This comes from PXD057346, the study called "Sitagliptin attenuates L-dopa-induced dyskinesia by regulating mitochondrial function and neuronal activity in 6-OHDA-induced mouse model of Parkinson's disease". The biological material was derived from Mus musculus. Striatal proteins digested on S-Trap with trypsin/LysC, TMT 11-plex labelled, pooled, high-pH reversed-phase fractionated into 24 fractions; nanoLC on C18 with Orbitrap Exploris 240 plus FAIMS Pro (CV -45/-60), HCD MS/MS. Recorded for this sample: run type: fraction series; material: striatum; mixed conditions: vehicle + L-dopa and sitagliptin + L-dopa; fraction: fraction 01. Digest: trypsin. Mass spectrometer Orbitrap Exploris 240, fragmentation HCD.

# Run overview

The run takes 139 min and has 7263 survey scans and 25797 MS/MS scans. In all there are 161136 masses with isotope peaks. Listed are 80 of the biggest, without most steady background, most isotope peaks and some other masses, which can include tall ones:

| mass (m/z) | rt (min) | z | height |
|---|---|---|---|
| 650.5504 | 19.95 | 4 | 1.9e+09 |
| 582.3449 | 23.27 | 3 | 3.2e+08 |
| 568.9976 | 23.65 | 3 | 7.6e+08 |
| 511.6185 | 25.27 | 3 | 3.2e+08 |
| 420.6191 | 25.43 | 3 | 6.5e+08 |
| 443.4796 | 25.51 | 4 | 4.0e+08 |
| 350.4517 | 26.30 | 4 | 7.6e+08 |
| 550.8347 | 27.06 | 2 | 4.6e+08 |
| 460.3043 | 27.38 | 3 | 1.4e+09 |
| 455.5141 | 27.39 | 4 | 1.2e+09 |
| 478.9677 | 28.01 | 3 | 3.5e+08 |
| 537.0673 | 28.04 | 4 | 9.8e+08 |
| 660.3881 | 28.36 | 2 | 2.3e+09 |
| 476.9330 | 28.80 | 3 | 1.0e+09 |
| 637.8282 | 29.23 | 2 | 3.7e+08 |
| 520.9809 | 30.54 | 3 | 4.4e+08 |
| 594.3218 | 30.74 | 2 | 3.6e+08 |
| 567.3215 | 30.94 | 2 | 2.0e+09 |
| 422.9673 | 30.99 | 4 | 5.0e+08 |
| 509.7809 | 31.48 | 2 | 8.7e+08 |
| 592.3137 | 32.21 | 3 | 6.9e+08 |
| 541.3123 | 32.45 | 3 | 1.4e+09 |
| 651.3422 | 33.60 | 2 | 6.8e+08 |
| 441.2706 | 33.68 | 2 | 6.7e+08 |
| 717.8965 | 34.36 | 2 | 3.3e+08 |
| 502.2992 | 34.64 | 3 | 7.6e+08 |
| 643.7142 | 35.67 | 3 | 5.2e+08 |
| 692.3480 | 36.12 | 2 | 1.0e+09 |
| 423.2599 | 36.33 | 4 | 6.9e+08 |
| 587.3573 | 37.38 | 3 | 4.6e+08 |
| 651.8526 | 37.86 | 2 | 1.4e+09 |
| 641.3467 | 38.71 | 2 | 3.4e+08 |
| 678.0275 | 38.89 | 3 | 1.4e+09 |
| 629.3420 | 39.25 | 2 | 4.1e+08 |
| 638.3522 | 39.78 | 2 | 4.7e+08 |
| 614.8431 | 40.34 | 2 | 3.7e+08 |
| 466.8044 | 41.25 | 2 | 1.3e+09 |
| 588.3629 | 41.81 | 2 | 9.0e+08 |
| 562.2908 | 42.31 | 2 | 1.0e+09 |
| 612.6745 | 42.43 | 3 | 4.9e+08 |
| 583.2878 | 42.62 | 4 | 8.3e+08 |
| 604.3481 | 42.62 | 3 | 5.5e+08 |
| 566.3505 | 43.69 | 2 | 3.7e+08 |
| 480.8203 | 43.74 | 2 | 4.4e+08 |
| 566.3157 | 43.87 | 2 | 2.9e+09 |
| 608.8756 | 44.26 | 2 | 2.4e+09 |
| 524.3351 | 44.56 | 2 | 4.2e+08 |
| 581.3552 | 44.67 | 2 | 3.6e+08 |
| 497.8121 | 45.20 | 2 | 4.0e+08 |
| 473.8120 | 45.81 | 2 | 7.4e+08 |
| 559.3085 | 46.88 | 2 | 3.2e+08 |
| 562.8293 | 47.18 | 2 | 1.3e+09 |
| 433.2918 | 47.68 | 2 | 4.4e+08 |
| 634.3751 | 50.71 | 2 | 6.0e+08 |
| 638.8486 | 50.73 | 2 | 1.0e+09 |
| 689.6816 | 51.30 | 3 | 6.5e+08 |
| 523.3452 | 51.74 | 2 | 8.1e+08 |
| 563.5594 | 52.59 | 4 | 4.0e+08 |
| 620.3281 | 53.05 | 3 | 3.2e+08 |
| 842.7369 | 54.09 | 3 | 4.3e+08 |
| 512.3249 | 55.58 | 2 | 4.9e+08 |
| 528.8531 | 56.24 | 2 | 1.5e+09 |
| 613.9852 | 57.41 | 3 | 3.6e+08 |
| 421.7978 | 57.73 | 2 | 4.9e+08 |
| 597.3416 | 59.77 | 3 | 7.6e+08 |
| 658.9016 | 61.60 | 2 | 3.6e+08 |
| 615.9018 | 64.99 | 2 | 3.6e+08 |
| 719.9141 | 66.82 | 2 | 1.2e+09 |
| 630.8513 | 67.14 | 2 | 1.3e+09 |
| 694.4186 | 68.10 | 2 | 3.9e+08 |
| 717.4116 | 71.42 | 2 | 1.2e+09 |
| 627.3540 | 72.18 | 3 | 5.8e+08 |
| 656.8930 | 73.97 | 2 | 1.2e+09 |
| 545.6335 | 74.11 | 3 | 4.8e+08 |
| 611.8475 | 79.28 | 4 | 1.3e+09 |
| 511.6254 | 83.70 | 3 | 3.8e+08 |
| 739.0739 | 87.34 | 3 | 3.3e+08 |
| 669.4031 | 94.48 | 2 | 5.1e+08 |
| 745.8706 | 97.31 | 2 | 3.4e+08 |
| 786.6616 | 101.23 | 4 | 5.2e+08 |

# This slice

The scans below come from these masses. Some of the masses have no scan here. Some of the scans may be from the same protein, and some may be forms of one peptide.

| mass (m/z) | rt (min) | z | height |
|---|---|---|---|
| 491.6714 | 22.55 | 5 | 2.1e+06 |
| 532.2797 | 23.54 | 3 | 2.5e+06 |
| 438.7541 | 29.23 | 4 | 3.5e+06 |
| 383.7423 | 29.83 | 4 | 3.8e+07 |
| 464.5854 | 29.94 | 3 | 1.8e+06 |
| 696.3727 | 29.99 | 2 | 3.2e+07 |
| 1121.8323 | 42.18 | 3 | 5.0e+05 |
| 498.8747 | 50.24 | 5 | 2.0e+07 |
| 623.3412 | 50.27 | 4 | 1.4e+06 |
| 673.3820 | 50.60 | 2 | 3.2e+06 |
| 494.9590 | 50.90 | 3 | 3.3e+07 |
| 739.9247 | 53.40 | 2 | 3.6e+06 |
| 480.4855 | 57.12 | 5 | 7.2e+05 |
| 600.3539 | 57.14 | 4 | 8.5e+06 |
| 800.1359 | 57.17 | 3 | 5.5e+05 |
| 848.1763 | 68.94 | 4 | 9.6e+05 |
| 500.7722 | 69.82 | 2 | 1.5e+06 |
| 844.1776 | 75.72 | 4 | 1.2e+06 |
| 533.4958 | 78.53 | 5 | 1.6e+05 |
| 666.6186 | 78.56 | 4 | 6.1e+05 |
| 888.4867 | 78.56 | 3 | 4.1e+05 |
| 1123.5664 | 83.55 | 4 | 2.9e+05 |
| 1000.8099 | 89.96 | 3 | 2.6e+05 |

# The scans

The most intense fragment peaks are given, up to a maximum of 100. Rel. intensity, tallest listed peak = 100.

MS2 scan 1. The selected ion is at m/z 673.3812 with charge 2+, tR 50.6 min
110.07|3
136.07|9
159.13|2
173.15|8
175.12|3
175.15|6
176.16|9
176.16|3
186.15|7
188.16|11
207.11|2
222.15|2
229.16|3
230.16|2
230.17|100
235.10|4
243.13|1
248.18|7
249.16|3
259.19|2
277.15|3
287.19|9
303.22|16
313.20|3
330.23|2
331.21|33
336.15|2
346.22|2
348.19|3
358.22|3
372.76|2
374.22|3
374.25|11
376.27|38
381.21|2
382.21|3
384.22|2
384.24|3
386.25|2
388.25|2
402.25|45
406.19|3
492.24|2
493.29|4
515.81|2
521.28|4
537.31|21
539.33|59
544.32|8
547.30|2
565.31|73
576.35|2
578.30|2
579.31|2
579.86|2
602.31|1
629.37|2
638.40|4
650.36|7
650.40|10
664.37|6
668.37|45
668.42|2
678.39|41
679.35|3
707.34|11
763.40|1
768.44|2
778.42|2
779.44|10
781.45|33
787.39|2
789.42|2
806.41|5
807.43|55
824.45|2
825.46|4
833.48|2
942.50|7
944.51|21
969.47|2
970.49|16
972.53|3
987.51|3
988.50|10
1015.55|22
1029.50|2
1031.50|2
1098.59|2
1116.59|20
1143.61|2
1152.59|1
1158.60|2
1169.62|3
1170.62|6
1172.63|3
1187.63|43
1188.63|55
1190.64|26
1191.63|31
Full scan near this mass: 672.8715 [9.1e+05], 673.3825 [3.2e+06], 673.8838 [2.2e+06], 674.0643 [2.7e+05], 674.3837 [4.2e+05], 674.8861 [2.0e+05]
Fragment annotation: 376.27 (y1+); 539.33 (y2+); 668.37 (y3+); 781.45 (y4+); 944.51 (y5+); 1015.55 (y6+); 331.21 (b1+); 402.25 (b2+); 565.31 (b3+); 678.39 (b4+); 807.43 (b5+); 970.49 (b6+); 650.36 (y3-H2O+); 384.24 (b2-H2O+); 547.30 (b3-H2O+); 789.42 (b5-H2O+); 303.22 (a1+); 374.25 (a2+); 537.31 (a3+); 650.40 (a4+); 779.44 (a5+); 942.50 (a6+); 664.37 (precursor-H2O++); 207.11 (int. AY-CO); 235.10 (int. AY); 243.13 (int. IE); 249.16 (int. YI-CO); 277.15 (int. YI); 348.19 (int. AYI); 406.19 (int. YIE); 136.07 (immonium Y); 230.17 (tag ion)
Candidate sequences:
  [TMT6plex]-TAYIEYK[TMT6plex] (prob. 99%)
Source protein: Disco-interacting protein 2 homolog A (Dip2a, Q8BWT5)

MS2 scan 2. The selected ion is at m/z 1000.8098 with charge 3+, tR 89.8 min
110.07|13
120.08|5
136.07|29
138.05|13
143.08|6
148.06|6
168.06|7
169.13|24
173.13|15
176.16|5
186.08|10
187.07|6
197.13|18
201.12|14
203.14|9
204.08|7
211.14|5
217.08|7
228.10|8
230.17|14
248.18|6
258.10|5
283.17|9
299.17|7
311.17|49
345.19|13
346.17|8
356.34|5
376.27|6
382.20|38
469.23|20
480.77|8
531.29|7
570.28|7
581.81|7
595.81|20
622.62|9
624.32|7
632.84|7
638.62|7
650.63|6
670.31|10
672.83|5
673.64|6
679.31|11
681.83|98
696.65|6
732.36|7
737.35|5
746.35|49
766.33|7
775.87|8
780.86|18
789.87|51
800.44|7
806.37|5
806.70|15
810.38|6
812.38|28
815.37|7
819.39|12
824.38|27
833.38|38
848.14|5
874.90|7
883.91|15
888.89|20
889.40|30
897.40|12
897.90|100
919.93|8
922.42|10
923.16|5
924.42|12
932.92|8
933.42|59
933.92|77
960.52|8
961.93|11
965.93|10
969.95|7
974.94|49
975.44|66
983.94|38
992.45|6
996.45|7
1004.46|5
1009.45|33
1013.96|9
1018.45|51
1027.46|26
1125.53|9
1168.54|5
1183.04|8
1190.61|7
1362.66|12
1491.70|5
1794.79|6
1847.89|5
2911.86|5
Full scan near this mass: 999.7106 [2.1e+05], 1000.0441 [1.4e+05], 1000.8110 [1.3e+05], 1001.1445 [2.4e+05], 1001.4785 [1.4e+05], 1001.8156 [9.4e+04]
Fragment annotation: 203.14 (y2+); 345.19 (b1+); 960.52 (b4+); 480.77 (b4++); 531.29 (b5++); 1190.61 (b6+); 595.81 (b6++); 624.32 (b7++); 1362.66 (b8+); 681.83 (b8++); 1491.70 (b9+); 746.35 (b9++); 789.87 (b10++); 833.38 (b11++); 1794.79 (b12+); 897.90 (b12++); 933.42 (b13++); 983.94 (b14++); 1027.46 (b15++); 1125.53 (b17++); 672.83 (b8-H2O++); 737.35 (b9-H2O++); 780.86 (b10-H2O++); 824.38 (b11-H2O++); 888.89 (b12-H2O++); 889.40 (b12-NH3++); 924.42 (b13-H2O++); 974.94 (b14-H2O++); 975.44 (b14-NH3++); 1018.45 (b15-H2O++); 169.13 (int. PV-CO); 173.13 (int. SL-CO); 186.08 (int. NA); 187.07 (int. EG); 197.13 (int. PV); 201.12 (int. SL); 217.08 (int. ES); 299.17 (int. NAI); 311.17 (int. PVN); 382.20 (int. PVNA); 136.07 (immonium Y); 230.17 (tag ion); 933.92 (b13++ 13C)
Candidate sequences:
  [TMT6plex]-DK[TMT6plex]EETEGN[Deamidated]ESSEATSPVNAIYSLA (prob. 99%)
Source protein: Neurofascin (Nfasc, Q810U3)

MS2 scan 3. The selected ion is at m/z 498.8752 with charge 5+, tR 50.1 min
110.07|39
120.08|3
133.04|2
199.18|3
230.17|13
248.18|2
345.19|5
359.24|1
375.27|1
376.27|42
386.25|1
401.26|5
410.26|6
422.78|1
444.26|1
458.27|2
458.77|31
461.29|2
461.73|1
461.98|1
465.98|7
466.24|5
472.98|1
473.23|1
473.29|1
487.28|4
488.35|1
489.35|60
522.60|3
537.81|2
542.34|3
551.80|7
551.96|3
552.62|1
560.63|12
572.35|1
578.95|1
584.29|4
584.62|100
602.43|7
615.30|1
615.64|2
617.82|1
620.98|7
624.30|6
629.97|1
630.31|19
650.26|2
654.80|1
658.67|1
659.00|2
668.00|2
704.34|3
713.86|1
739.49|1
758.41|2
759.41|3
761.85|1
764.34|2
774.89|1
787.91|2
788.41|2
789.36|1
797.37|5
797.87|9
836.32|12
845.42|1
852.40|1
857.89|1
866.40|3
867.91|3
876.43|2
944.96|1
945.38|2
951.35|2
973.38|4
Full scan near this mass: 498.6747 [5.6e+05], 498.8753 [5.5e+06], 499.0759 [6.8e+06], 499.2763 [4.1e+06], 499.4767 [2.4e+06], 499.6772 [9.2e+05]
Fragment annotation: 376.27 (y1+); 489.35 (y2+); 602.43 (y3+); 739.49 (y4+); 787.91 (y11++); 845.42 (y12++); 345.19 (b1+); 444.26 (b2+); 401.26 (b3++); 458.77 (b4++); 487.28 (b5++); 551.80 (b6++); 522.60 (b9+++); 876.43 (b11++); 584.62 (b11+++); 944.96 (b12++); 630.31 (b12+++); 668.00 (b13+++); 359.24 (y1-NH3+); 774.89 (b9-NH3++); 473.29 (int. K[TMT6plex]N[Deamidated]); 572.35 (int. VK[TMT6plex]N[Deamidated]); 110.07 (immonium H); 120.08 (immonium F); 133.04 (immonium C(cam)); 230.17 (tag ion); 788.41 (y11++ 13C)
Candidate sequences:
  [TMT6plex]-DVK[TMT6plex]N[Deamidated]GEC[Carbamidomethyl]FRADHLLK[TMT6plex] (prob. 99%)
Source protein: Glycine--tRNA ligase (Gars1, Q9CZD3)

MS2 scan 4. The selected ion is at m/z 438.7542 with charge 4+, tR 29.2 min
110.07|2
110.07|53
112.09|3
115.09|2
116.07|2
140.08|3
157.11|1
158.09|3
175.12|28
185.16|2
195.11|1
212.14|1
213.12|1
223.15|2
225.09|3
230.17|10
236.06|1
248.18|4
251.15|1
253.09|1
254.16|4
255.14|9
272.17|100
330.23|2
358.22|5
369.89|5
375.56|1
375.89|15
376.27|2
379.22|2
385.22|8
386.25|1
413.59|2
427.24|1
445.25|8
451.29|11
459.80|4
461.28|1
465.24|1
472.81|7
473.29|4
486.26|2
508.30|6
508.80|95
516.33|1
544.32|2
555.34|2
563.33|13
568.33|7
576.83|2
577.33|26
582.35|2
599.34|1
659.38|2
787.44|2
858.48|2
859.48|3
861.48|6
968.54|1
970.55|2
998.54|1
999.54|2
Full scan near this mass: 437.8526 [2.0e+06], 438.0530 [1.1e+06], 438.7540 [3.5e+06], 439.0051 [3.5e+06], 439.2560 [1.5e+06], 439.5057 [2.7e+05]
Fragment annotation: 175.12 (y1+); 272.17 (y2+); 486.26 (y4+); 599.34 (y5+); 358.22 (b1+); 445.25 (b2+); 544.32 (b3+); 451.29 (b4++); 508.80 (b5++); 577.33 (b6++); 385.22 (b6+++); 157.11 (y1-H2O+); 158.09 (y1-NH3+); 254.16 (y2-H2O+); 255.14 (y2-NH3+); 427.24 (b2-H2O+); 568.33 (b6-H2O++); 330.23 (a1+); 516.33 (a3+); 223.15 (int. HI-CO); 225.09 (int. DH-CO); 251.15 (int. HI); 253.09 (int. DH); 465.24 (int. DHIV); 473.29 (int. K[TMT6plex]D); 659.38 (int. SVK[TMT6plex]D); 110.07 (immonium H); 112.09 (immonium R-NH3); 230.17 (tag ion)
Candidate sequences:
  [TMT6plex]-QSVK[TMT6plex]DHIVDPR (prob. 99%)
Source protein: Neurofascin (Nfasc, Q810U3)

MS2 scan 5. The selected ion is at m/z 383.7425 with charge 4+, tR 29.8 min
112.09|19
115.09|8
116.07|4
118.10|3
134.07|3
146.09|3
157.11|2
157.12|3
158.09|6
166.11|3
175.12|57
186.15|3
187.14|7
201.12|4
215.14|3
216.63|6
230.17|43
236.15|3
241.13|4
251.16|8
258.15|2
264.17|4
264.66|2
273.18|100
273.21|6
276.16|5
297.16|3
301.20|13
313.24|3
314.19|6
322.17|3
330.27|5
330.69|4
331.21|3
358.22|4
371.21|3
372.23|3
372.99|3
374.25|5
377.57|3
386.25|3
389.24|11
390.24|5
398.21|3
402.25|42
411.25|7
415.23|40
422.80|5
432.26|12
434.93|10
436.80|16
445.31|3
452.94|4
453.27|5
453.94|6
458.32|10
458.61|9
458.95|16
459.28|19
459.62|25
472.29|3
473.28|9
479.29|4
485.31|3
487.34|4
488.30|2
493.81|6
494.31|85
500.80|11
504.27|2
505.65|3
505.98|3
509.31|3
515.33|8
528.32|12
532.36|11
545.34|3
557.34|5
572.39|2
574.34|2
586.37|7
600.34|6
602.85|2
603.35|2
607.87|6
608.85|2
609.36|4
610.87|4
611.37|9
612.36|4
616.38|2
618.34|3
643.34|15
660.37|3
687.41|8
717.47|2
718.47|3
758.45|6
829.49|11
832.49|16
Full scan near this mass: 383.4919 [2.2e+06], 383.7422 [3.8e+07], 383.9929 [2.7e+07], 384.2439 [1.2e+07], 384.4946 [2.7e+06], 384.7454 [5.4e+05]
Fragment annotation: 175.12 (y1+); 166.11 (y2++); 545.34 (y4+); 273.18 (y4++); 660.37 (y5+); 330.69 (y5++); 509.31 (y6++); 377.57 (y7+++); 331.21 (b1+); 402.25 (b2+); 515.33 (b3+); 436.80 (b4++); 494.31 (b5++); 157.11 (y1-H2O+); 158.09 (y1-NH3+); 314.19 (y2-NH3+); 528.32 (y4-NH3+); 264.17 (y4-H2O++); 264.66 (y4-NH3++); 643.34 (y5-NH3+); 322.17 (y5-NH3++); 500.80 (y6-NH3++); 557.34 (y7-NH3++); 374.25 (a2+); 487.34 (a3+); 187.14 (int. TL-CO); 215.14 (int. TL); 473.28 (int. K[TMT6plex]D); 586.37 (int. LK[TMT6plex]D); 687.41 (int. LK[TMT6plex]DT); 112.09 (immonium R-NH3); 230.17 (tag ion)
Candidate sequences:
  [TMT6plex]-TALK[TMT6plex]DTLRR (prob. 70%)

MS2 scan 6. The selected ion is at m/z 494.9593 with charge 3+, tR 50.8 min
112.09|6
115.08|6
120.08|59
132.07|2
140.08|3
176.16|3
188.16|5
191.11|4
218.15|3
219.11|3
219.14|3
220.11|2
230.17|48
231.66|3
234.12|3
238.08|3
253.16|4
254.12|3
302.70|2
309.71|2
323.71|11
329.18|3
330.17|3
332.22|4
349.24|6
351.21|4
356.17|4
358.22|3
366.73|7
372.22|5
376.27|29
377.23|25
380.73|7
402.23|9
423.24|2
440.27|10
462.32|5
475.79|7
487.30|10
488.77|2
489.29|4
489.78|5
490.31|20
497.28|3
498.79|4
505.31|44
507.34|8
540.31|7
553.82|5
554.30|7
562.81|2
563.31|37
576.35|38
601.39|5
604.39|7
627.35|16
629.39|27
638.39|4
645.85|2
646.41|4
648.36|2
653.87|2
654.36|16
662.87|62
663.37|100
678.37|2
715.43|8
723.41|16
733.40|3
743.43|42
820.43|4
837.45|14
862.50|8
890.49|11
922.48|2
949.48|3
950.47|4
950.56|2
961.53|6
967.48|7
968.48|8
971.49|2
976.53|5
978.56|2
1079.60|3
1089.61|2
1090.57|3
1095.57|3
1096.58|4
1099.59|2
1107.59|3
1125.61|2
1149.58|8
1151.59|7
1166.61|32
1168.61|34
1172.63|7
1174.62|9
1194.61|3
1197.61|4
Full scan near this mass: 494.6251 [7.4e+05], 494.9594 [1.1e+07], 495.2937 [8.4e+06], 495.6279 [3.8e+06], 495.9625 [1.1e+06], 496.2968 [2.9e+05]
Fragment annotation: 376.27 (y1+); 505.31 (y2+); 253.16 (y2++); 576.35 (y3+); 723.41 (y4+); 837.45 (y5+); 497.28 (y6++); 553.82 (y7++); 377.23 (b1+); 490.31 (b2+); 646.41 (b3+); 323.71 (b3++); 380.73 (b4++); 978.56 (b6+); 489.78 (b6++); 1107.59 (b7+); 554.30 (b7++); 487.30 (y2-H2O+); 820.43 (y5-NH3+); 976.53 (y6-NH3+); 488.77 (y6-NH3++); 629.39 (b3-NH3+); 743.43 (b4-NH3+); 372.22 (b4-NH3++); 890.49 (b5-NH3+); 961.53 (b6-NH3+); 1090.57 (b7-NH3+); 349.24 (a1+); 462.32 (a2+); 950.56 (a6+); 1079.60 (a7+); 489.29 (precursor-NH3+++); 191.11 (int. FA-CO); 219.11 (int. FA); 112.09 (immonium R-NH3); 120.08 (immonium F); 230.17 (tag ion)
Candidate sequences:
  [TMT6plex]-FIRNFAEK[TMT6plex] (prob. 99%)
Source protein: ATP synthase F(0) complex subunit g, mitochondrial (Atp5mg, Q9CPQ8)

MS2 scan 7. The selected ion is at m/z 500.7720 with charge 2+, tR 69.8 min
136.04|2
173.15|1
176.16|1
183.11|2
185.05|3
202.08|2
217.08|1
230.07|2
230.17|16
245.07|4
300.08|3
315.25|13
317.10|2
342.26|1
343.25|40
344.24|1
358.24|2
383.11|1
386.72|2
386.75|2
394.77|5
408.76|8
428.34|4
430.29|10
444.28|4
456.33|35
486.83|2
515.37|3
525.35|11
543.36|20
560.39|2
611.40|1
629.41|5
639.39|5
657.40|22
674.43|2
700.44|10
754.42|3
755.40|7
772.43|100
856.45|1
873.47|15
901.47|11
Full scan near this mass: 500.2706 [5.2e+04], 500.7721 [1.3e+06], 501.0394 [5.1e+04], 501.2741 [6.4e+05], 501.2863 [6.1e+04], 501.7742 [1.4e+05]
Fragment annotation: no ion series assigned
Candidate sequences: no confident match

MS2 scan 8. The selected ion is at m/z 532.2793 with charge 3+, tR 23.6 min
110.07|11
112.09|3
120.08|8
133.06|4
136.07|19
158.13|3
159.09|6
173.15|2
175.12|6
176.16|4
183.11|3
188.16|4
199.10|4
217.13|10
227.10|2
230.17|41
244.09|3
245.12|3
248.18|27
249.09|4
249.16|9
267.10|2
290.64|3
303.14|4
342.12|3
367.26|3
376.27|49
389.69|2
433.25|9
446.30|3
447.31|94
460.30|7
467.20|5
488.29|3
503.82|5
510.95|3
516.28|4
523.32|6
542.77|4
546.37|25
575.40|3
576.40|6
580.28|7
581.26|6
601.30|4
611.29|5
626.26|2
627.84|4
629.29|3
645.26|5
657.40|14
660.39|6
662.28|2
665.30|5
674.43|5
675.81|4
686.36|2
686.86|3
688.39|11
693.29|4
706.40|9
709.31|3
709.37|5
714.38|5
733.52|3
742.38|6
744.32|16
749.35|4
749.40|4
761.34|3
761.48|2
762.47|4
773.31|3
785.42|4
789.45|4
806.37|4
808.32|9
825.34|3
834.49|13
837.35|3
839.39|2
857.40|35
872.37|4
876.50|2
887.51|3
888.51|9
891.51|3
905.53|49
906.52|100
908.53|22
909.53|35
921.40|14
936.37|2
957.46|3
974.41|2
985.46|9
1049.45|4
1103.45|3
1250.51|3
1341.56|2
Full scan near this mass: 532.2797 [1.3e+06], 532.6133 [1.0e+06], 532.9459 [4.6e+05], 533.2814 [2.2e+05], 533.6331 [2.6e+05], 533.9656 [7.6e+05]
Fragment annotation: 376.27 (y1+); 447.31 (y2+); 546.37 (y3+); 674.43 (y4+); 789.45 (y5+); 433.25 (b3+); 217.13 (b3++); 580.28 (b4+); 290.64 (b4++); 806.37 (b6+); 921.40 (b7+); 1049.45 (b8+); 657.40 (y4-NH3+); 516.28 (b4-CH4SO+); 742.38 (b6-CH4SO+); 857.40 (b7-CH4SO+); 985.46 (b8-CH4SO+); 249.16 (a2+); 342.12 (int. PED); 467.20 (int. YRM[Oxidation]); 112.09 (immonium R-NH3); 136.07 (immonium Y); 230.17 (tag ion)
Candidate sequences:
  IYRM[Oxidation]PEDQVAK[TMT6plex] (prob. 99%)
Source protein: Neurofascin (Nfasc, Q810U3)

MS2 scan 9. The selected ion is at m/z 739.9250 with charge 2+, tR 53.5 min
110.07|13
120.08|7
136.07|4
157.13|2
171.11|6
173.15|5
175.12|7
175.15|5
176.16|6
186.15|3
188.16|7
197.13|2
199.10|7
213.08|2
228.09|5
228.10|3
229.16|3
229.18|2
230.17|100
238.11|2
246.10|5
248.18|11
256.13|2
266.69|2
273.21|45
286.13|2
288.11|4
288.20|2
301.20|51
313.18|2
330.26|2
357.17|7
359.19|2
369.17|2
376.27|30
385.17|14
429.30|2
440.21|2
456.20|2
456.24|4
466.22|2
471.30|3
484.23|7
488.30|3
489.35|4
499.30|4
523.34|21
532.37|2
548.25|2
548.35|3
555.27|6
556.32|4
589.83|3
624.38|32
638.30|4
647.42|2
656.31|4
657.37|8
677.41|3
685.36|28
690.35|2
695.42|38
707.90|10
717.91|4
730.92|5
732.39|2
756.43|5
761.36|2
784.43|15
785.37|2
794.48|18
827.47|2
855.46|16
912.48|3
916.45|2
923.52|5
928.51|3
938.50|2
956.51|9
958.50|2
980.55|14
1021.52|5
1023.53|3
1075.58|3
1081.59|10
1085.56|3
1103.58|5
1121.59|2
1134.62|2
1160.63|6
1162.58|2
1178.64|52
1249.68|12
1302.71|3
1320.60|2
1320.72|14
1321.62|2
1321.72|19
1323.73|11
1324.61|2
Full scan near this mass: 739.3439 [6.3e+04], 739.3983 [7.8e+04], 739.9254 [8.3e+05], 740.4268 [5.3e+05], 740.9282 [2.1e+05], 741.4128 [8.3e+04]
Fragment annotation: 376.27 (y1+); 523.34 (y2+); 624.38 (y3+); 695.42 (y4+); 794.48 (y5+); 923.52 (y6+); 980.55 (y7+); 1081.59 (y8+); 1178.64 (y9+); 589.83 (y9++); 301.20 (b1+); 499.30 (b3+); 556.32 (b4+); 685.36 (b5+); 784.43 (b6+); 855.46 (b7+); 956.51 (b8+); 1103.58 (b9+); 677.41 (y4-H2O+); 1160.63 (y9-H2O+); 938.50 (b8-H2O+); 1085.56 (b9-H2O+); 273.21 (a1+); 471.30 (a3+); 657.37 (a5+); 756.43 (a6+); 827.47 (a7+); 928.51 (a8+); 1075.58 (a9+); 730.92 (precursor-H2O++); 171.11 (int. VA); 199.10 (int. PT); 238.11 (int. PTG-H2O); 256.13 (int. PTG); 286.13 (int. GEV); 288.11 (int. TGE); 357.17 (int. GEVA); 385.17 (int. PTGE); 484.23 (int. PTGEV); 555.27 (int. PTGEVA); 120.08 (immonium F); 230.17 (tag ion)
Candidate sequences:
  [TMT6plex]-APTGEVATFK[TMT6plex] (prob. 99%)
Source protein: Disco-interacting protein 2 homolog A (Dip2a, Q8BWT5)

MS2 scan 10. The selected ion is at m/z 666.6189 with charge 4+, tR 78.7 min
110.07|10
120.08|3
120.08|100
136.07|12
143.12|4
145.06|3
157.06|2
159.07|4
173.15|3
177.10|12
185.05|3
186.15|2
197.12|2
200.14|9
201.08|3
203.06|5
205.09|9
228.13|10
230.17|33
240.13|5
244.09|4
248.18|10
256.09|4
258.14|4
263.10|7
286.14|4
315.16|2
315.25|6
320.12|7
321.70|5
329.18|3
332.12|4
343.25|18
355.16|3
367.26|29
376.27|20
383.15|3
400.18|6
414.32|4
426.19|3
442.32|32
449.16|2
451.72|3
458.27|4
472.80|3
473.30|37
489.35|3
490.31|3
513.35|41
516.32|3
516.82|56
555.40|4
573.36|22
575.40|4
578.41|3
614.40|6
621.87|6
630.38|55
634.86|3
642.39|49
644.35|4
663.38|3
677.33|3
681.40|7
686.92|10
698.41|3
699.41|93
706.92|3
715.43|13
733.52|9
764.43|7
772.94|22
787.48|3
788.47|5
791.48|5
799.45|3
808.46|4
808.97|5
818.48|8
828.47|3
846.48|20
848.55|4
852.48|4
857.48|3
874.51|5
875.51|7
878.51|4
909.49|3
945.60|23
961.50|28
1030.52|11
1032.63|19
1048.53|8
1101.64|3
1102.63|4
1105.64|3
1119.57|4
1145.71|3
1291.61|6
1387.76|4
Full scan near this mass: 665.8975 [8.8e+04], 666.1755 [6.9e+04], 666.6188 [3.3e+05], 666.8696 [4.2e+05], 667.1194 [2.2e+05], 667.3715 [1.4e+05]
Fragment annotation: 376.27 (y1+); 733.52 (y2+); 367.26 (y2++); 848.55 (y3+); 945.60 (y4+); 473.30 (y4++); 1032.63 (y5+); 516.82 (y5++); 1145.71 (y6+); 573.36 (y6++); 630.38 (y7++); 686.92 (y8++); 715.43 (y9++); 772.94 (y10++); 808.46 (y11++); 909.49 (y13++); 343.25 (b1+); 442.32 (b2+); 513.35 (b3+); 642.39 (b4+); 699.41 (b5+); 846.48 (b6+); 961.50 (b7+); 1048.53 (b8+); 1119.57 (b9+); 1291.61 (b11+); 621.87 (y7-NH3++); 706.92 (y9-NH3++); 764.43 (y10-NH3++); 799.45 (y11-H2O++); 681.40 (b5-H2O+); 828.47 (b6-H2O+); 1030.52 (b8-H2O+); 315.25 (a1+); 414.32 (a2+); 614.40 (a4+); 818.48 (a6+); 159.07 (int. SA); 177.10 (int. GF-CO); 185.05 (int. DS-H2O); 200.14 (int. IN-CO); 201.08 (int. AE); 203.06 (int. DS); 205.09 (int. GF); 228.13 (int. IN); 244.09 (int. AN[Deamidated]G); 263.10 (int. FD); 286.14 (int. N[Deamidated]GI); 315.16 (int. NIS); 320.12 (int. GFD); 400.18 (int. N[Deamidated]GIN); 449.16 (int. EGFD); 120.08 (immonium F); 230.17 (tag ion); 808.97 (y11++ 13C)
Candidate sequences:
  [TMT6plex]-LVAEGFDSAN[Deamidated]GINISPDK[TMT6plex]K[TMT6plex] (prob. 99%)
Source protein: Serum paraoxonase/arylesterase 2 (Pon2, Q62086)

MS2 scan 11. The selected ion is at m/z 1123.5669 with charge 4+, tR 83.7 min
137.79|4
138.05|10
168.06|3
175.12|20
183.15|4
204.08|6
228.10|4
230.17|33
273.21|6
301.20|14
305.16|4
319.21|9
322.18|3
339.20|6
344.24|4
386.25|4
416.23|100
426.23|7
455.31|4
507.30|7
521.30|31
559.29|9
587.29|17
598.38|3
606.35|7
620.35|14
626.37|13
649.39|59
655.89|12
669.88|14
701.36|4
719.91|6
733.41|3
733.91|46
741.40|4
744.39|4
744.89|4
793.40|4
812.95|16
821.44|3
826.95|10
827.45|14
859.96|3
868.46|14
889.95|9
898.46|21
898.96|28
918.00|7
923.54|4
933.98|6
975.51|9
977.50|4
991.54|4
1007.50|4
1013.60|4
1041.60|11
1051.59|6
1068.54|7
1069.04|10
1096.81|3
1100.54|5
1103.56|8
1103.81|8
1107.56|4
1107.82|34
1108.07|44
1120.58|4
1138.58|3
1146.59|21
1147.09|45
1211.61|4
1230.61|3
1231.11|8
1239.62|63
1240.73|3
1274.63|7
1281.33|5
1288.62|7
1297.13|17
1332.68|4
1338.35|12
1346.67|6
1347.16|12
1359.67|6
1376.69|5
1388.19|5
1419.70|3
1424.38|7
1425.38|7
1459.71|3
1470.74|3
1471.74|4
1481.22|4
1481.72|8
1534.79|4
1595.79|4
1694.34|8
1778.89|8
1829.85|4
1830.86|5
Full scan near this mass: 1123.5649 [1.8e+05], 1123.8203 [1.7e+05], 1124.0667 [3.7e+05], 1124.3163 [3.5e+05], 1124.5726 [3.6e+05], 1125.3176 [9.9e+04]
Fragment annotation: 175.12 (y1+); 322.18 (y2+); 649.39 (y5+); 821.44 (y7+); 991.54 (y9+); 1120.58 (y10+); 426.23 (y11+++); 744.39 (y13++); 898.46 (y16++); 933.98 (y17++); 977.50 (y18++); 1146.59 (y21++); 1239.62 (y23++); 1297.13 (y24++); 1346.67 (y25++); 301.20 (b1+); 416.23 (b2+); 587.29 (b4+); 1041.60 (b6+); 521.30 (b6++); 620.35 (b8++); 669.88 (b9++); 733.91 (b10++); 826.95 (b11++); 1007.50 (b14++); 1100.54 (b16++); 305.16 (y2-NH3+); 1103.56 (y10-NH3+); 1470.74 (y13-NH3+); 1778.89 (y16-NH3+); 889.95 (y16-NH3++); 1230.61 (y23-H2O++); 1231.11 (y23-NH3++); 1288.62 (y24-NH3++); 1388.19 (b22-H2O++); 273.21 (a1+); 559.29 (a4+); 1013.60 (a6+); 1107.56 (precursor-CH4SO++++); 339.20 (int. PLQ); 455.31 (int. PK[TMT6plex]); 626.37 (int. GNPK[TMT6plex]); 230.17 (tag ion); 744.89 (y13++ 13C); 827.45 (b11++ 13C); 898.96 (y16++ 13C); 1147.09 (y21++ 13C); 1347.16 (y25++ 13C); 1471.74 (y13-NH3+ 13C)
Candidate sequences:
  [TMT6plex]-AN[Deamidated]GNPK[TMT6plex]PTVQWM[Oxidation]VN[Deamidated]GEPLQSAPPNPNREVAGDTIIFR (prob. 98%)
Source protein: Neurofascin (Nfasc, Q810U3)

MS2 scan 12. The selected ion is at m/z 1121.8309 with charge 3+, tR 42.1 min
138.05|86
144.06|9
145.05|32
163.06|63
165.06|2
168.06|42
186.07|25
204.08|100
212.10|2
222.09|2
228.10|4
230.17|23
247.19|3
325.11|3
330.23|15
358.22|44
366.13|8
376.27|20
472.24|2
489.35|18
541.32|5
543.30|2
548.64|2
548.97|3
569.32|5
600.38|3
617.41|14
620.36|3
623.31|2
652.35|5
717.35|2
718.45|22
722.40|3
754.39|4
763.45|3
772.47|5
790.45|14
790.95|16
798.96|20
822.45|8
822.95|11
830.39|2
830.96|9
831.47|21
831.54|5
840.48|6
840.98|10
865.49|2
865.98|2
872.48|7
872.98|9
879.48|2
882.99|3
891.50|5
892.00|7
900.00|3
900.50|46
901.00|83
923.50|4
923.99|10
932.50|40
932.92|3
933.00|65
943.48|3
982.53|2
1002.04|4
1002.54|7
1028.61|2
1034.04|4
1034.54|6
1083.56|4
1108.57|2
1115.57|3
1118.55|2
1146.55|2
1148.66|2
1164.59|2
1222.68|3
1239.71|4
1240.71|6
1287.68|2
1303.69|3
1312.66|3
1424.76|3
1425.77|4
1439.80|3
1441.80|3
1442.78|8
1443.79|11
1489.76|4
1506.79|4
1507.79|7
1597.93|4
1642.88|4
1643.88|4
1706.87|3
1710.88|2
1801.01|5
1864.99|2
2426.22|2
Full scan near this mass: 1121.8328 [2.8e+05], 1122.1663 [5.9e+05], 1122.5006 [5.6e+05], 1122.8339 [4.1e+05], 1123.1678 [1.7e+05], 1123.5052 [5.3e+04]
Fragment annotation: 376.27 (y1+); 489.35 (y2+); 617.41 (y3+); 718.45 (y4+); 831.54 (y5+); 652.35 (y9++); 358.22 (b1+); 569.32 (b3+); 830.39 (b5+); 943.48 (b6+); 600.38 (y3-NH3+); 1028.61 (y7-CH4SO+); 1239.71 (y9-CH4SO+); 620.36 (y9-CH4SO++); 1108.57 (b8-CH4SO+); 330.23 (a1+); 541.32 (a3+); 138.05 (HexNAc fragment); 144.06 (HexNAc fragment); 168.06 (HexNAc-2H2O); 186.07 (HexNAc-H2O); 204.08 (HexNAc); 366.13 (HexHexNAc); 830.96 (Y0++); 932.50 (Y1++); 1034.04 (Y2++); 212.10 (int. PN); 230.17 (tag ion); 933.00 (Y1++ 13C); 1034.54 (Y2++ 13C)
Candidate sequences:
  [TMT6plex]-QPNM[Oxidation]NLTQLK[TMT6plex] carrying about 1703 Da of N-glycan of unsettled composition (prob. 90%)
Source protein: Serum paraoxonase/arylesterase 2 (Pon2, Q62086)

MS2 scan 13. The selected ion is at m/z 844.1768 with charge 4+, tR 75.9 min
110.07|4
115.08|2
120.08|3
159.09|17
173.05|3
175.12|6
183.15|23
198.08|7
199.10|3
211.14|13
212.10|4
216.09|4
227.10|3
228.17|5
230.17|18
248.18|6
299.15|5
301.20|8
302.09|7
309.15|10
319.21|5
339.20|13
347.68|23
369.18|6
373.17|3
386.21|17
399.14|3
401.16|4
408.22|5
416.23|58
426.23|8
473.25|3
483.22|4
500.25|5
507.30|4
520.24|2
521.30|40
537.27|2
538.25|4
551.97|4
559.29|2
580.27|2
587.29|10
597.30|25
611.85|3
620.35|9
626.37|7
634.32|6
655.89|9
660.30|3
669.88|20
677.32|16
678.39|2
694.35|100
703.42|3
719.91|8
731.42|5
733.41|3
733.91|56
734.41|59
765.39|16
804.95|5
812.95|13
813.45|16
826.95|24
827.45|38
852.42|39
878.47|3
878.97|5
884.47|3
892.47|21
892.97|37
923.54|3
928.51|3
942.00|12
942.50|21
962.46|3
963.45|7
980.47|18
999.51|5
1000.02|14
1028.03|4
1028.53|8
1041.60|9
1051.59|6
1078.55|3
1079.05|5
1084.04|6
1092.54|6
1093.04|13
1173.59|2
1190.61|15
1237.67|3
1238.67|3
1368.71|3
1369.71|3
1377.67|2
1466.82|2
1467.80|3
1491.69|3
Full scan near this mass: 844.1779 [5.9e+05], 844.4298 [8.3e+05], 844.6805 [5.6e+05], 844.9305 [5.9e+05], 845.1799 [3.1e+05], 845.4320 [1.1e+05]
Relative to scan 11, the neutral mass is about 1117.56 Da lighter. Shared peaks include scan 11's b4+, b6+, b6++, b8++, b9++, b10++, b11++ and y1+.
Fragment annotation: 175.12 (y1+); 386.21 (y3+); 500.25 (y4+); 597.30 (y5+); 299.15 (y5++); 694.35 (y6+); 347.68 (y6++); 765.39 (y7+); 852.42 (y8+); 980.47 (y9+); 1190.61 (y11+); 1491.69 (y14+); 301.20 (b1+); 416.23 (b2+); 473.25 (b3+); 587.29 (b4+); 1041.60 (b6+); 521.30 (b6++); 620.35 (b8++); 669.88 (b9++); 1466.82 (b10+); 733.91 (b10++); 826.95 (b11++); 892.47 (b12++); 942.00 (b13++); 999.51 (b14++); 1028.03 (b15++); 1092.54 (b16++); 369.18 (y3-NH3+); 483.22 (y4-NH3+); 580.27 (y5-NH3+); 677.32 (y6-NH3+); 962.46 (y9-H2O+); 963.45 (y9-NH3+); 1173.59 (y11-NH3+); 1084.04 (b16-NH3++); 559.29 (a4+); 173.05 (int. N[Deamidated]G); 183.15 (int. PL-CO); 198.08 (int. QS-H2O); 199.10 (int. PT); 211.14 (int. PL); 212.10 (int. NP); 216.09 (int. QS); 227.10 (int. EP); 302.09 (int. N[Deamidated]GE); 309.15 (int. PPN); 339.20 (int. PLQ); 399.14 (int. N[Deamidated]GEP); 401.16 (int. VN[Deamidated]GE); 426.23 (int. PTVQ); 520.24 (int. PPNPN); 626.37 (int. GNPK[TMT6plex]); 159.09 (immonium W); 230.17 (tag ion); 734.41 (b10++ 13C); 827.45 (b11++ 13C); 892.97 (b12++ 13C); 942.50 (b13++ 13C); 1028.53 (b15++ 13C); 1093.04 (b16++ 13C)
Candidate sequences:
  [TMT6plex]-AN[Deamidated]GNPK[TMT6plex]PTVQWMVN[Deamidated]GEPLQSAPPNPNR (prob. 99%)
Source protein: Neurofascin (Nfasc, Q810U3)

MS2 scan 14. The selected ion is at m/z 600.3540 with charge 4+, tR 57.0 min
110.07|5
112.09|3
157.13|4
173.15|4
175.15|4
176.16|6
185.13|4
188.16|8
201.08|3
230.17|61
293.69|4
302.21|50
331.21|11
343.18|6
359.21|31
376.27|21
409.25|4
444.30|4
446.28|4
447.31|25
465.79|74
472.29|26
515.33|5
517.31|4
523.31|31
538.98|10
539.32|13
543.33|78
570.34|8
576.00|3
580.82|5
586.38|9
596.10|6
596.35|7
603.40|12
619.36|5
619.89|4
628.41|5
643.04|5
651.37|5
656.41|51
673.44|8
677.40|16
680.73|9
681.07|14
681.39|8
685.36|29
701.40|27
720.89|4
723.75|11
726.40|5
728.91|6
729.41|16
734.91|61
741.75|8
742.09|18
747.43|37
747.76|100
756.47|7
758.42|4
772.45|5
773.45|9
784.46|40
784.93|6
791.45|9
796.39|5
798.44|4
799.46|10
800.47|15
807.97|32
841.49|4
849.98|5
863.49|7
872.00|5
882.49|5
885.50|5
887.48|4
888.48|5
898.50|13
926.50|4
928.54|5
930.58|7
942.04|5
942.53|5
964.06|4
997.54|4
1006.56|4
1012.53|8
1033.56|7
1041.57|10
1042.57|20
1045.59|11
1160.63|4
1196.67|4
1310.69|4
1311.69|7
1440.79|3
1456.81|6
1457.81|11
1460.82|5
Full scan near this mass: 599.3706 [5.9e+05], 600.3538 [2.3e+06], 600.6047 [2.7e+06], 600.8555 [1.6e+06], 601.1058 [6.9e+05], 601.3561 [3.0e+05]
Fragment annotation: 376.27 (y1+); 447.31 (y2+); 603.40 (y3+); 302.21 (y3++); 409.25 (y5++); 930.58 (y6+); 465.79 (y6++); 523.31 (y7++); 1160.63 (y8+); 580.82 (y8++); 807.97 (y10++); 538.98 (y10+++); 872.00 (y11++); 928.54 (y12++); 619.36 (y12+++); 964.06 (y13++); 643.04 (y13+++); 680.73 (y14+++); 359.21 (b1+); 472.29 (b2+); 543.33 (b3+); 656.41 (b4+); 784.46 (b5+); 619.89 (b7++); 677.40 (b8++); 734.91 (b9++); 791.45 (b10++); 898.50 (b12++); 651.37 (b13+++); 586.38 (y3-NH3+); 293.69 (y3-NH3++); 701.40 (y4-NH3+); 800.47 (y5-NH3+); 799.46 (y10-NH3++); 863.49 (y11-NH3++); 726.40 (b9-NH3++); 331.21 (a1+); 444.30 (a2+); 515.33 (a3+); 628.41 (a4+); 756.47 (a5+); 596.10 (precursor-NH3++++); 157.13 (int. LA-CO); 185.13 (int. LA); 570.34 (int. PK[TMT6plex]D); 685.36 (int. PK[TMT6plex]DD); 798.44 (int. PK[TMT6plex]DDI); 112.09 (immonium R-NH3); 230.17 (tag ion); 539.32 (y10+++ 13C); 596.35 (precursor-NH3++++ 13C); 681.07 (y14+++ 13C)
Candidate sequences:
  [TMT6plex]-ELALQPK[TMT6plex]DDIVDRAK[TMT6plex] (prob. 99%)
Source protein: Glycine--tRNA ligase (Gars1, Q9CZD3)

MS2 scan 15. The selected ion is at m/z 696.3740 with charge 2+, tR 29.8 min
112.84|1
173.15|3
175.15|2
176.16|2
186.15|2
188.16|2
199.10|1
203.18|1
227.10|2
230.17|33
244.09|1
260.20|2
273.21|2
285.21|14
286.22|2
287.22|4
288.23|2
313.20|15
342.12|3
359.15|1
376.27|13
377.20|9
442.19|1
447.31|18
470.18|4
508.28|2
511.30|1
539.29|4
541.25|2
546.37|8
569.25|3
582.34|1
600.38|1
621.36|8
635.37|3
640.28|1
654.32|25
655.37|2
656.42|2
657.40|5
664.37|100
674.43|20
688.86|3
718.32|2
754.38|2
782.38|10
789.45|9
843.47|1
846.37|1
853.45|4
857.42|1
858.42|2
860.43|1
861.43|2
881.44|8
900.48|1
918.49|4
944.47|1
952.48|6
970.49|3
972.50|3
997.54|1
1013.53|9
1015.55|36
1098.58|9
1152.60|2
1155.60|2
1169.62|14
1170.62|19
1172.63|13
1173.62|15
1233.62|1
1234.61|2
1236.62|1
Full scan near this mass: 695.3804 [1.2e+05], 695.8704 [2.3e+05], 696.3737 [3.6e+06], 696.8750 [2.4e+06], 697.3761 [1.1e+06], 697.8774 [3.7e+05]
Against scan 8, this peptide measures about 203.08 Da lighter. The peaks in common include that scan's y1+, y2+, y3+, y4+ and y5+. Moved by the same mass: that scan's b4+ to 377.20 (b1+ here), b7+ to 718.32 (b4+ here), b8+ to 846.37 (b5+ here).
Fragment annotation: 376.27 (y1+); 447.31 (y2+); 546.37 (y3+); 674.43 (y4+); 789.45 (y5+); 918.49 (y6+); 1015.55 (y7+); 508.28 (y7++); 377.20 (b1+); 718.32 (b4+); 846.37 (b5+); 656.42 (y4-H2O+); 657.40 (y4-NH3+); 900.48 (y6-H2O+); 997.54 (y7-H2O+); 539.29 (b3-CH4SO+); 654.32 (b4-CH4SO+); 782.38 (b5-CH4SO+); 881.44 (b6-CH4SO+); 952.48 (b7-CH4SO+); 664.37 (precursor-CH4SO++); 342.12 (int. PED); 470.18 (int. PEDQ); 569.25 (int. PEDQV); 640.28 (int. PEDQVA); 230.17 (tag ion)
Candidate sequences:
  [TMT6plex]-M[Oxidation]PEDQVAK[TMT6plex] (prob. 99%)
Source protein: Neurofascin (Nfasc, Q810U3)

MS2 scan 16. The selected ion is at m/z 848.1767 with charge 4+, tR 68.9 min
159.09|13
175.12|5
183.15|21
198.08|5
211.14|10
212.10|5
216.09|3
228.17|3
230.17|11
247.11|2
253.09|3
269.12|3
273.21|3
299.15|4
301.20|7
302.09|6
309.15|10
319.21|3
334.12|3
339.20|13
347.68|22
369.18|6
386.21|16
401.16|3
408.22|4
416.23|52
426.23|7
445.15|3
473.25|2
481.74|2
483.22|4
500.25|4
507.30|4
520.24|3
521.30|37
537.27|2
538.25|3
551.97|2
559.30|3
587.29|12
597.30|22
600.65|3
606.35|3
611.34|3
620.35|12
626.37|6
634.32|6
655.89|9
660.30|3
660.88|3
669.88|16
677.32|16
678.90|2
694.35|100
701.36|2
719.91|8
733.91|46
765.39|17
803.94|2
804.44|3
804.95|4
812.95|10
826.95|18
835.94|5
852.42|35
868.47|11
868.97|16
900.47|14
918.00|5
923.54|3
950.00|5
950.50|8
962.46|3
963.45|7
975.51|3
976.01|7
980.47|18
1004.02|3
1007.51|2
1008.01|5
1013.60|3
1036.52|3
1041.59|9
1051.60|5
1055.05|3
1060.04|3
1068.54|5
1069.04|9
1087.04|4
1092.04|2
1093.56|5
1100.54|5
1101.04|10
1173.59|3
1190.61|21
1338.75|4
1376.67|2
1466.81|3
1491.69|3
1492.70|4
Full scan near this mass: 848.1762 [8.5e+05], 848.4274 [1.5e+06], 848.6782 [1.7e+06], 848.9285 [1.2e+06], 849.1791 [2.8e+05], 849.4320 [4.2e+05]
Against scan 13, this peptide measures about 16.00 Da heavier. Recurring here: that scan's y5++, y6+, y6++, y7+, y8+, y9+, y11+ and y14+. Shifted by that mass, divided by the ion's charge: scan 13's b12++ to 900.47, b13++ to 950.00, b14++ to 1007.51, b16++ to 1100.54.
Fragment annotation: 175.12 (y1+); 386.21 (y3+); 500.25 (y4+); 597.30 (y5+); 299.15 (y5++); 694.35 (y6+); 347.68 (y6++); 765.39 (y7+); 852.42 (y8+); 980.47 (y9+); 1093.56 (y10+); 1190.61 (y11+); 1376.67 (y13+); 1491.69 (y14+); 301.20 (b1+); 416.23 (b2+); 473.25 (b3+); 587.29 (b4+); 1041.59 (b6+); 521.30 (b6++); 620.35 (b8++); 1338.75 (b9+); 669.88 (b9++); 1466.81 (b10+); 733.91 (b10++); 826.95 (b11++); 900.47 (b12++); 950.00 (b13++); 1007.51 (b14++); 1100.54 (b16++); 369.18 (y3-NH3+); 483.22 (y4-NH3+); 677.32 (y6-NH3+); 962.46 (y9-H2O+); 963.45 (y9-NH3+); 481.74 (y9-H2O++); 1173.59 (y11-NH3+); 611.34 (b8-H2O++); 660.88 (b9-H2O++); 1092.04 (b16-NH3++); 273.21 (a1+); 559.30 (a4+); 1013.60 (a6+); 183.15 (int. PL-CO); 198.08 (int. QS-H2O); 211.14 (int. PL); 212.10 (int. NP); 216.09 (int. QS); 247.11 (int. M[Oxidation]V); 269.12 (int. GNP); 302.09 (int. N[Deamidated]GE); 309.15 (int. PPN); 334.12 (int. WM[Oxidation]); 339.20 (int. PLQ); 401.16 (int. VN[Deamidated]GE); 426.23 (int. PTVQ); 520.24 (int. PPNPN); 626.37 (int. GNPK[TMT6plex]); 159.09 (immonium W); 230.17 (tag ion); 950.50 (b13++ 13C); 1008.01 (b14++ 13C); 1101.04 (b16++ 13C); 1492.70 (y14+ 13C)
Candidate sequences:
  [TMT6plex]-AN[Deamidated]GNPK[TMT6plex]PTVQWM[Oxidation]VN[Deamidated]GEPLQSAPPNPNR (prob. 98%)
Source protein: Neurofascin (Nfasc, Q810U3)

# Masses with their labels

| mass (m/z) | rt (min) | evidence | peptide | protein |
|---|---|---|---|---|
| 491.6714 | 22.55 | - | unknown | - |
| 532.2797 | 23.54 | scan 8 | IYRM[Oxidation]PEDQVAK[TMT6plex] | Nfasc |
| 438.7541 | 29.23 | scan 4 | [TMT6plex]-QSVK[TMT6plex]DHIVDPR | Nfasc |
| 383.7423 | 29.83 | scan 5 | [TMT6plex]-TALK[TMT6plex]DTLRR (uncertain) | - |
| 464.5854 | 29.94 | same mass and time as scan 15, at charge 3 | [TMT6plex]-M[Oxidation]PEDQVAK[TMT6plex] | Nfasc |
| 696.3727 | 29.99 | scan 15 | [TMT6plex]-M[Oxidation]PEDQVAK[TMT6plex] | Nfasc |
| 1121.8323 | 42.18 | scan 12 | [TMT6plex]-QPNM[Oxidation]NLTQLK[TMT6plex] carrying about 1703 Da of N-glycan of unsettled composition | Pon2 |
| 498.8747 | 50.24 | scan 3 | [TMT6plex]-DVK[TMT6plex]N[Deamidated]GEC[Carbamidomethyl]FRADHLLK[TMT6plex] | Gars1 |
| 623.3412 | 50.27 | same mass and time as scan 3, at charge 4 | [TMT6plex]-DVK[TMT6plex]N[Deamidated]GEC[Carbamidomethyl]FRADHLLK[TMT6plex] | Gars1 |
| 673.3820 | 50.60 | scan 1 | [TMT6plex]-TAYIEYK[TMT6plex] | Dip2a |
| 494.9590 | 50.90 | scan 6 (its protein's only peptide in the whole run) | [TMT6plex]-FIRNFAEK[TMT6plex] | Atp5mg (rests on one peptide) |
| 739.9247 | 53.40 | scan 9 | [TMT6plex]-APTGEVATFK[TMT6plex] | Dip2a |
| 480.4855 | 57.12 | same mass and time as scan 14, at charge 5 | [TMT6plex]-ELALQPK[TMT6plex]DDIVDRAK[TMT6plex] | Gars1 |
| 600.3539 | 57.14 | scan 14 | [TMT6plex]-ELALQPK[TMT6plex]DDIVDRAK[TMT6plex] | Gars1 |
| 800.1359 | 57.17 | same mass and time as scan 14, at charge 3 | [TMT6plex]-ELALQPK[TMT6plex]DDIVDRAK[TMT6plex] | Gars1 |
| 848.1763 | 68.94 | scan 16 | [TMT6plex]-AN[Deamidated]GNPK[TMT6plex]PTVQWM[Oxidation]VN[Deamidated]GEPLQSAPPNPNR | Nfasc |
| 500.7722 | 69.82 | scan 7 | unknown | - |
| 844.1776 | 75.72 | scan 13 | [TMT6plex]-AN[Deamidated]GNPK[TMT6plex]PTVQWMVN[Deamidated]GEPLQSAPPNPNR | Nfasc |
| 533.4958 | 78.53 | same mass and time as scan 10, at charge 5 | [TMT6plex]-LVAEGFDSAN[Deamidated]GINISPDK[TMT6plex]K[TMT6plex] | Pon2 |
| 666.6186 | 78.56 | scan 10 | [TMT6plex]-LVAEGFDSAN[Deamidated]GINISPDK[TMT6plex]K[TMT6plex] | Pon2 |
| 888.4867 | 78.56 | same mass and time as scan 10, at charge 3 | [TMT6plex]-LVAEGFDSAN[Deamidated]GINISPDK[TMT6plex]K[TMT6plex] | Pon2 |
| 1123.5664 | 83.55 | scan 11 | [TMT6plex]-AN[Deamidated]GNPK[TMT6plex]PTVQWM[Oxidation]VN[Deamidated]GEPLQSAPPNPNREVAGDTIIFR | Nfasc |
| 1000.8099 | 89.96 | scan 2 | [TMT6plex]-DK[TMT6plex]EETEGN[Deamidated]ESSEATSPVNAIYSLA | Nfasc |

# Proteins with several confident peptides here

- Scans 1 and 9: 2 peptides of Disco-interacting protein 2 homolog A (Dip2a, Q8BWT5). These scans cover residues 419-428 and 461-467 of its 1523 residues.
- Scans 2, 4, 8, 11, 13, 15 and 16: 6 peptides of Neurofascin (Nfasc, Q810U3). These scans cover residues 46-56, 360-396, 524-534 and 1217-1240 of its 1240 residues.
- Scans 3 and 14: 2 peptides of Glycine--tRNA ligase (Gars1, Q9CZD3). These scans cover residues 99-113 and 195-209 of its 729 residues.
- Scans 10 and 12: 2 peptides of Serum paraoxonase/arylesterase 2 (Pon2, Q62086). These scans cover residues 214-232 and 250-259 of its 354 residues.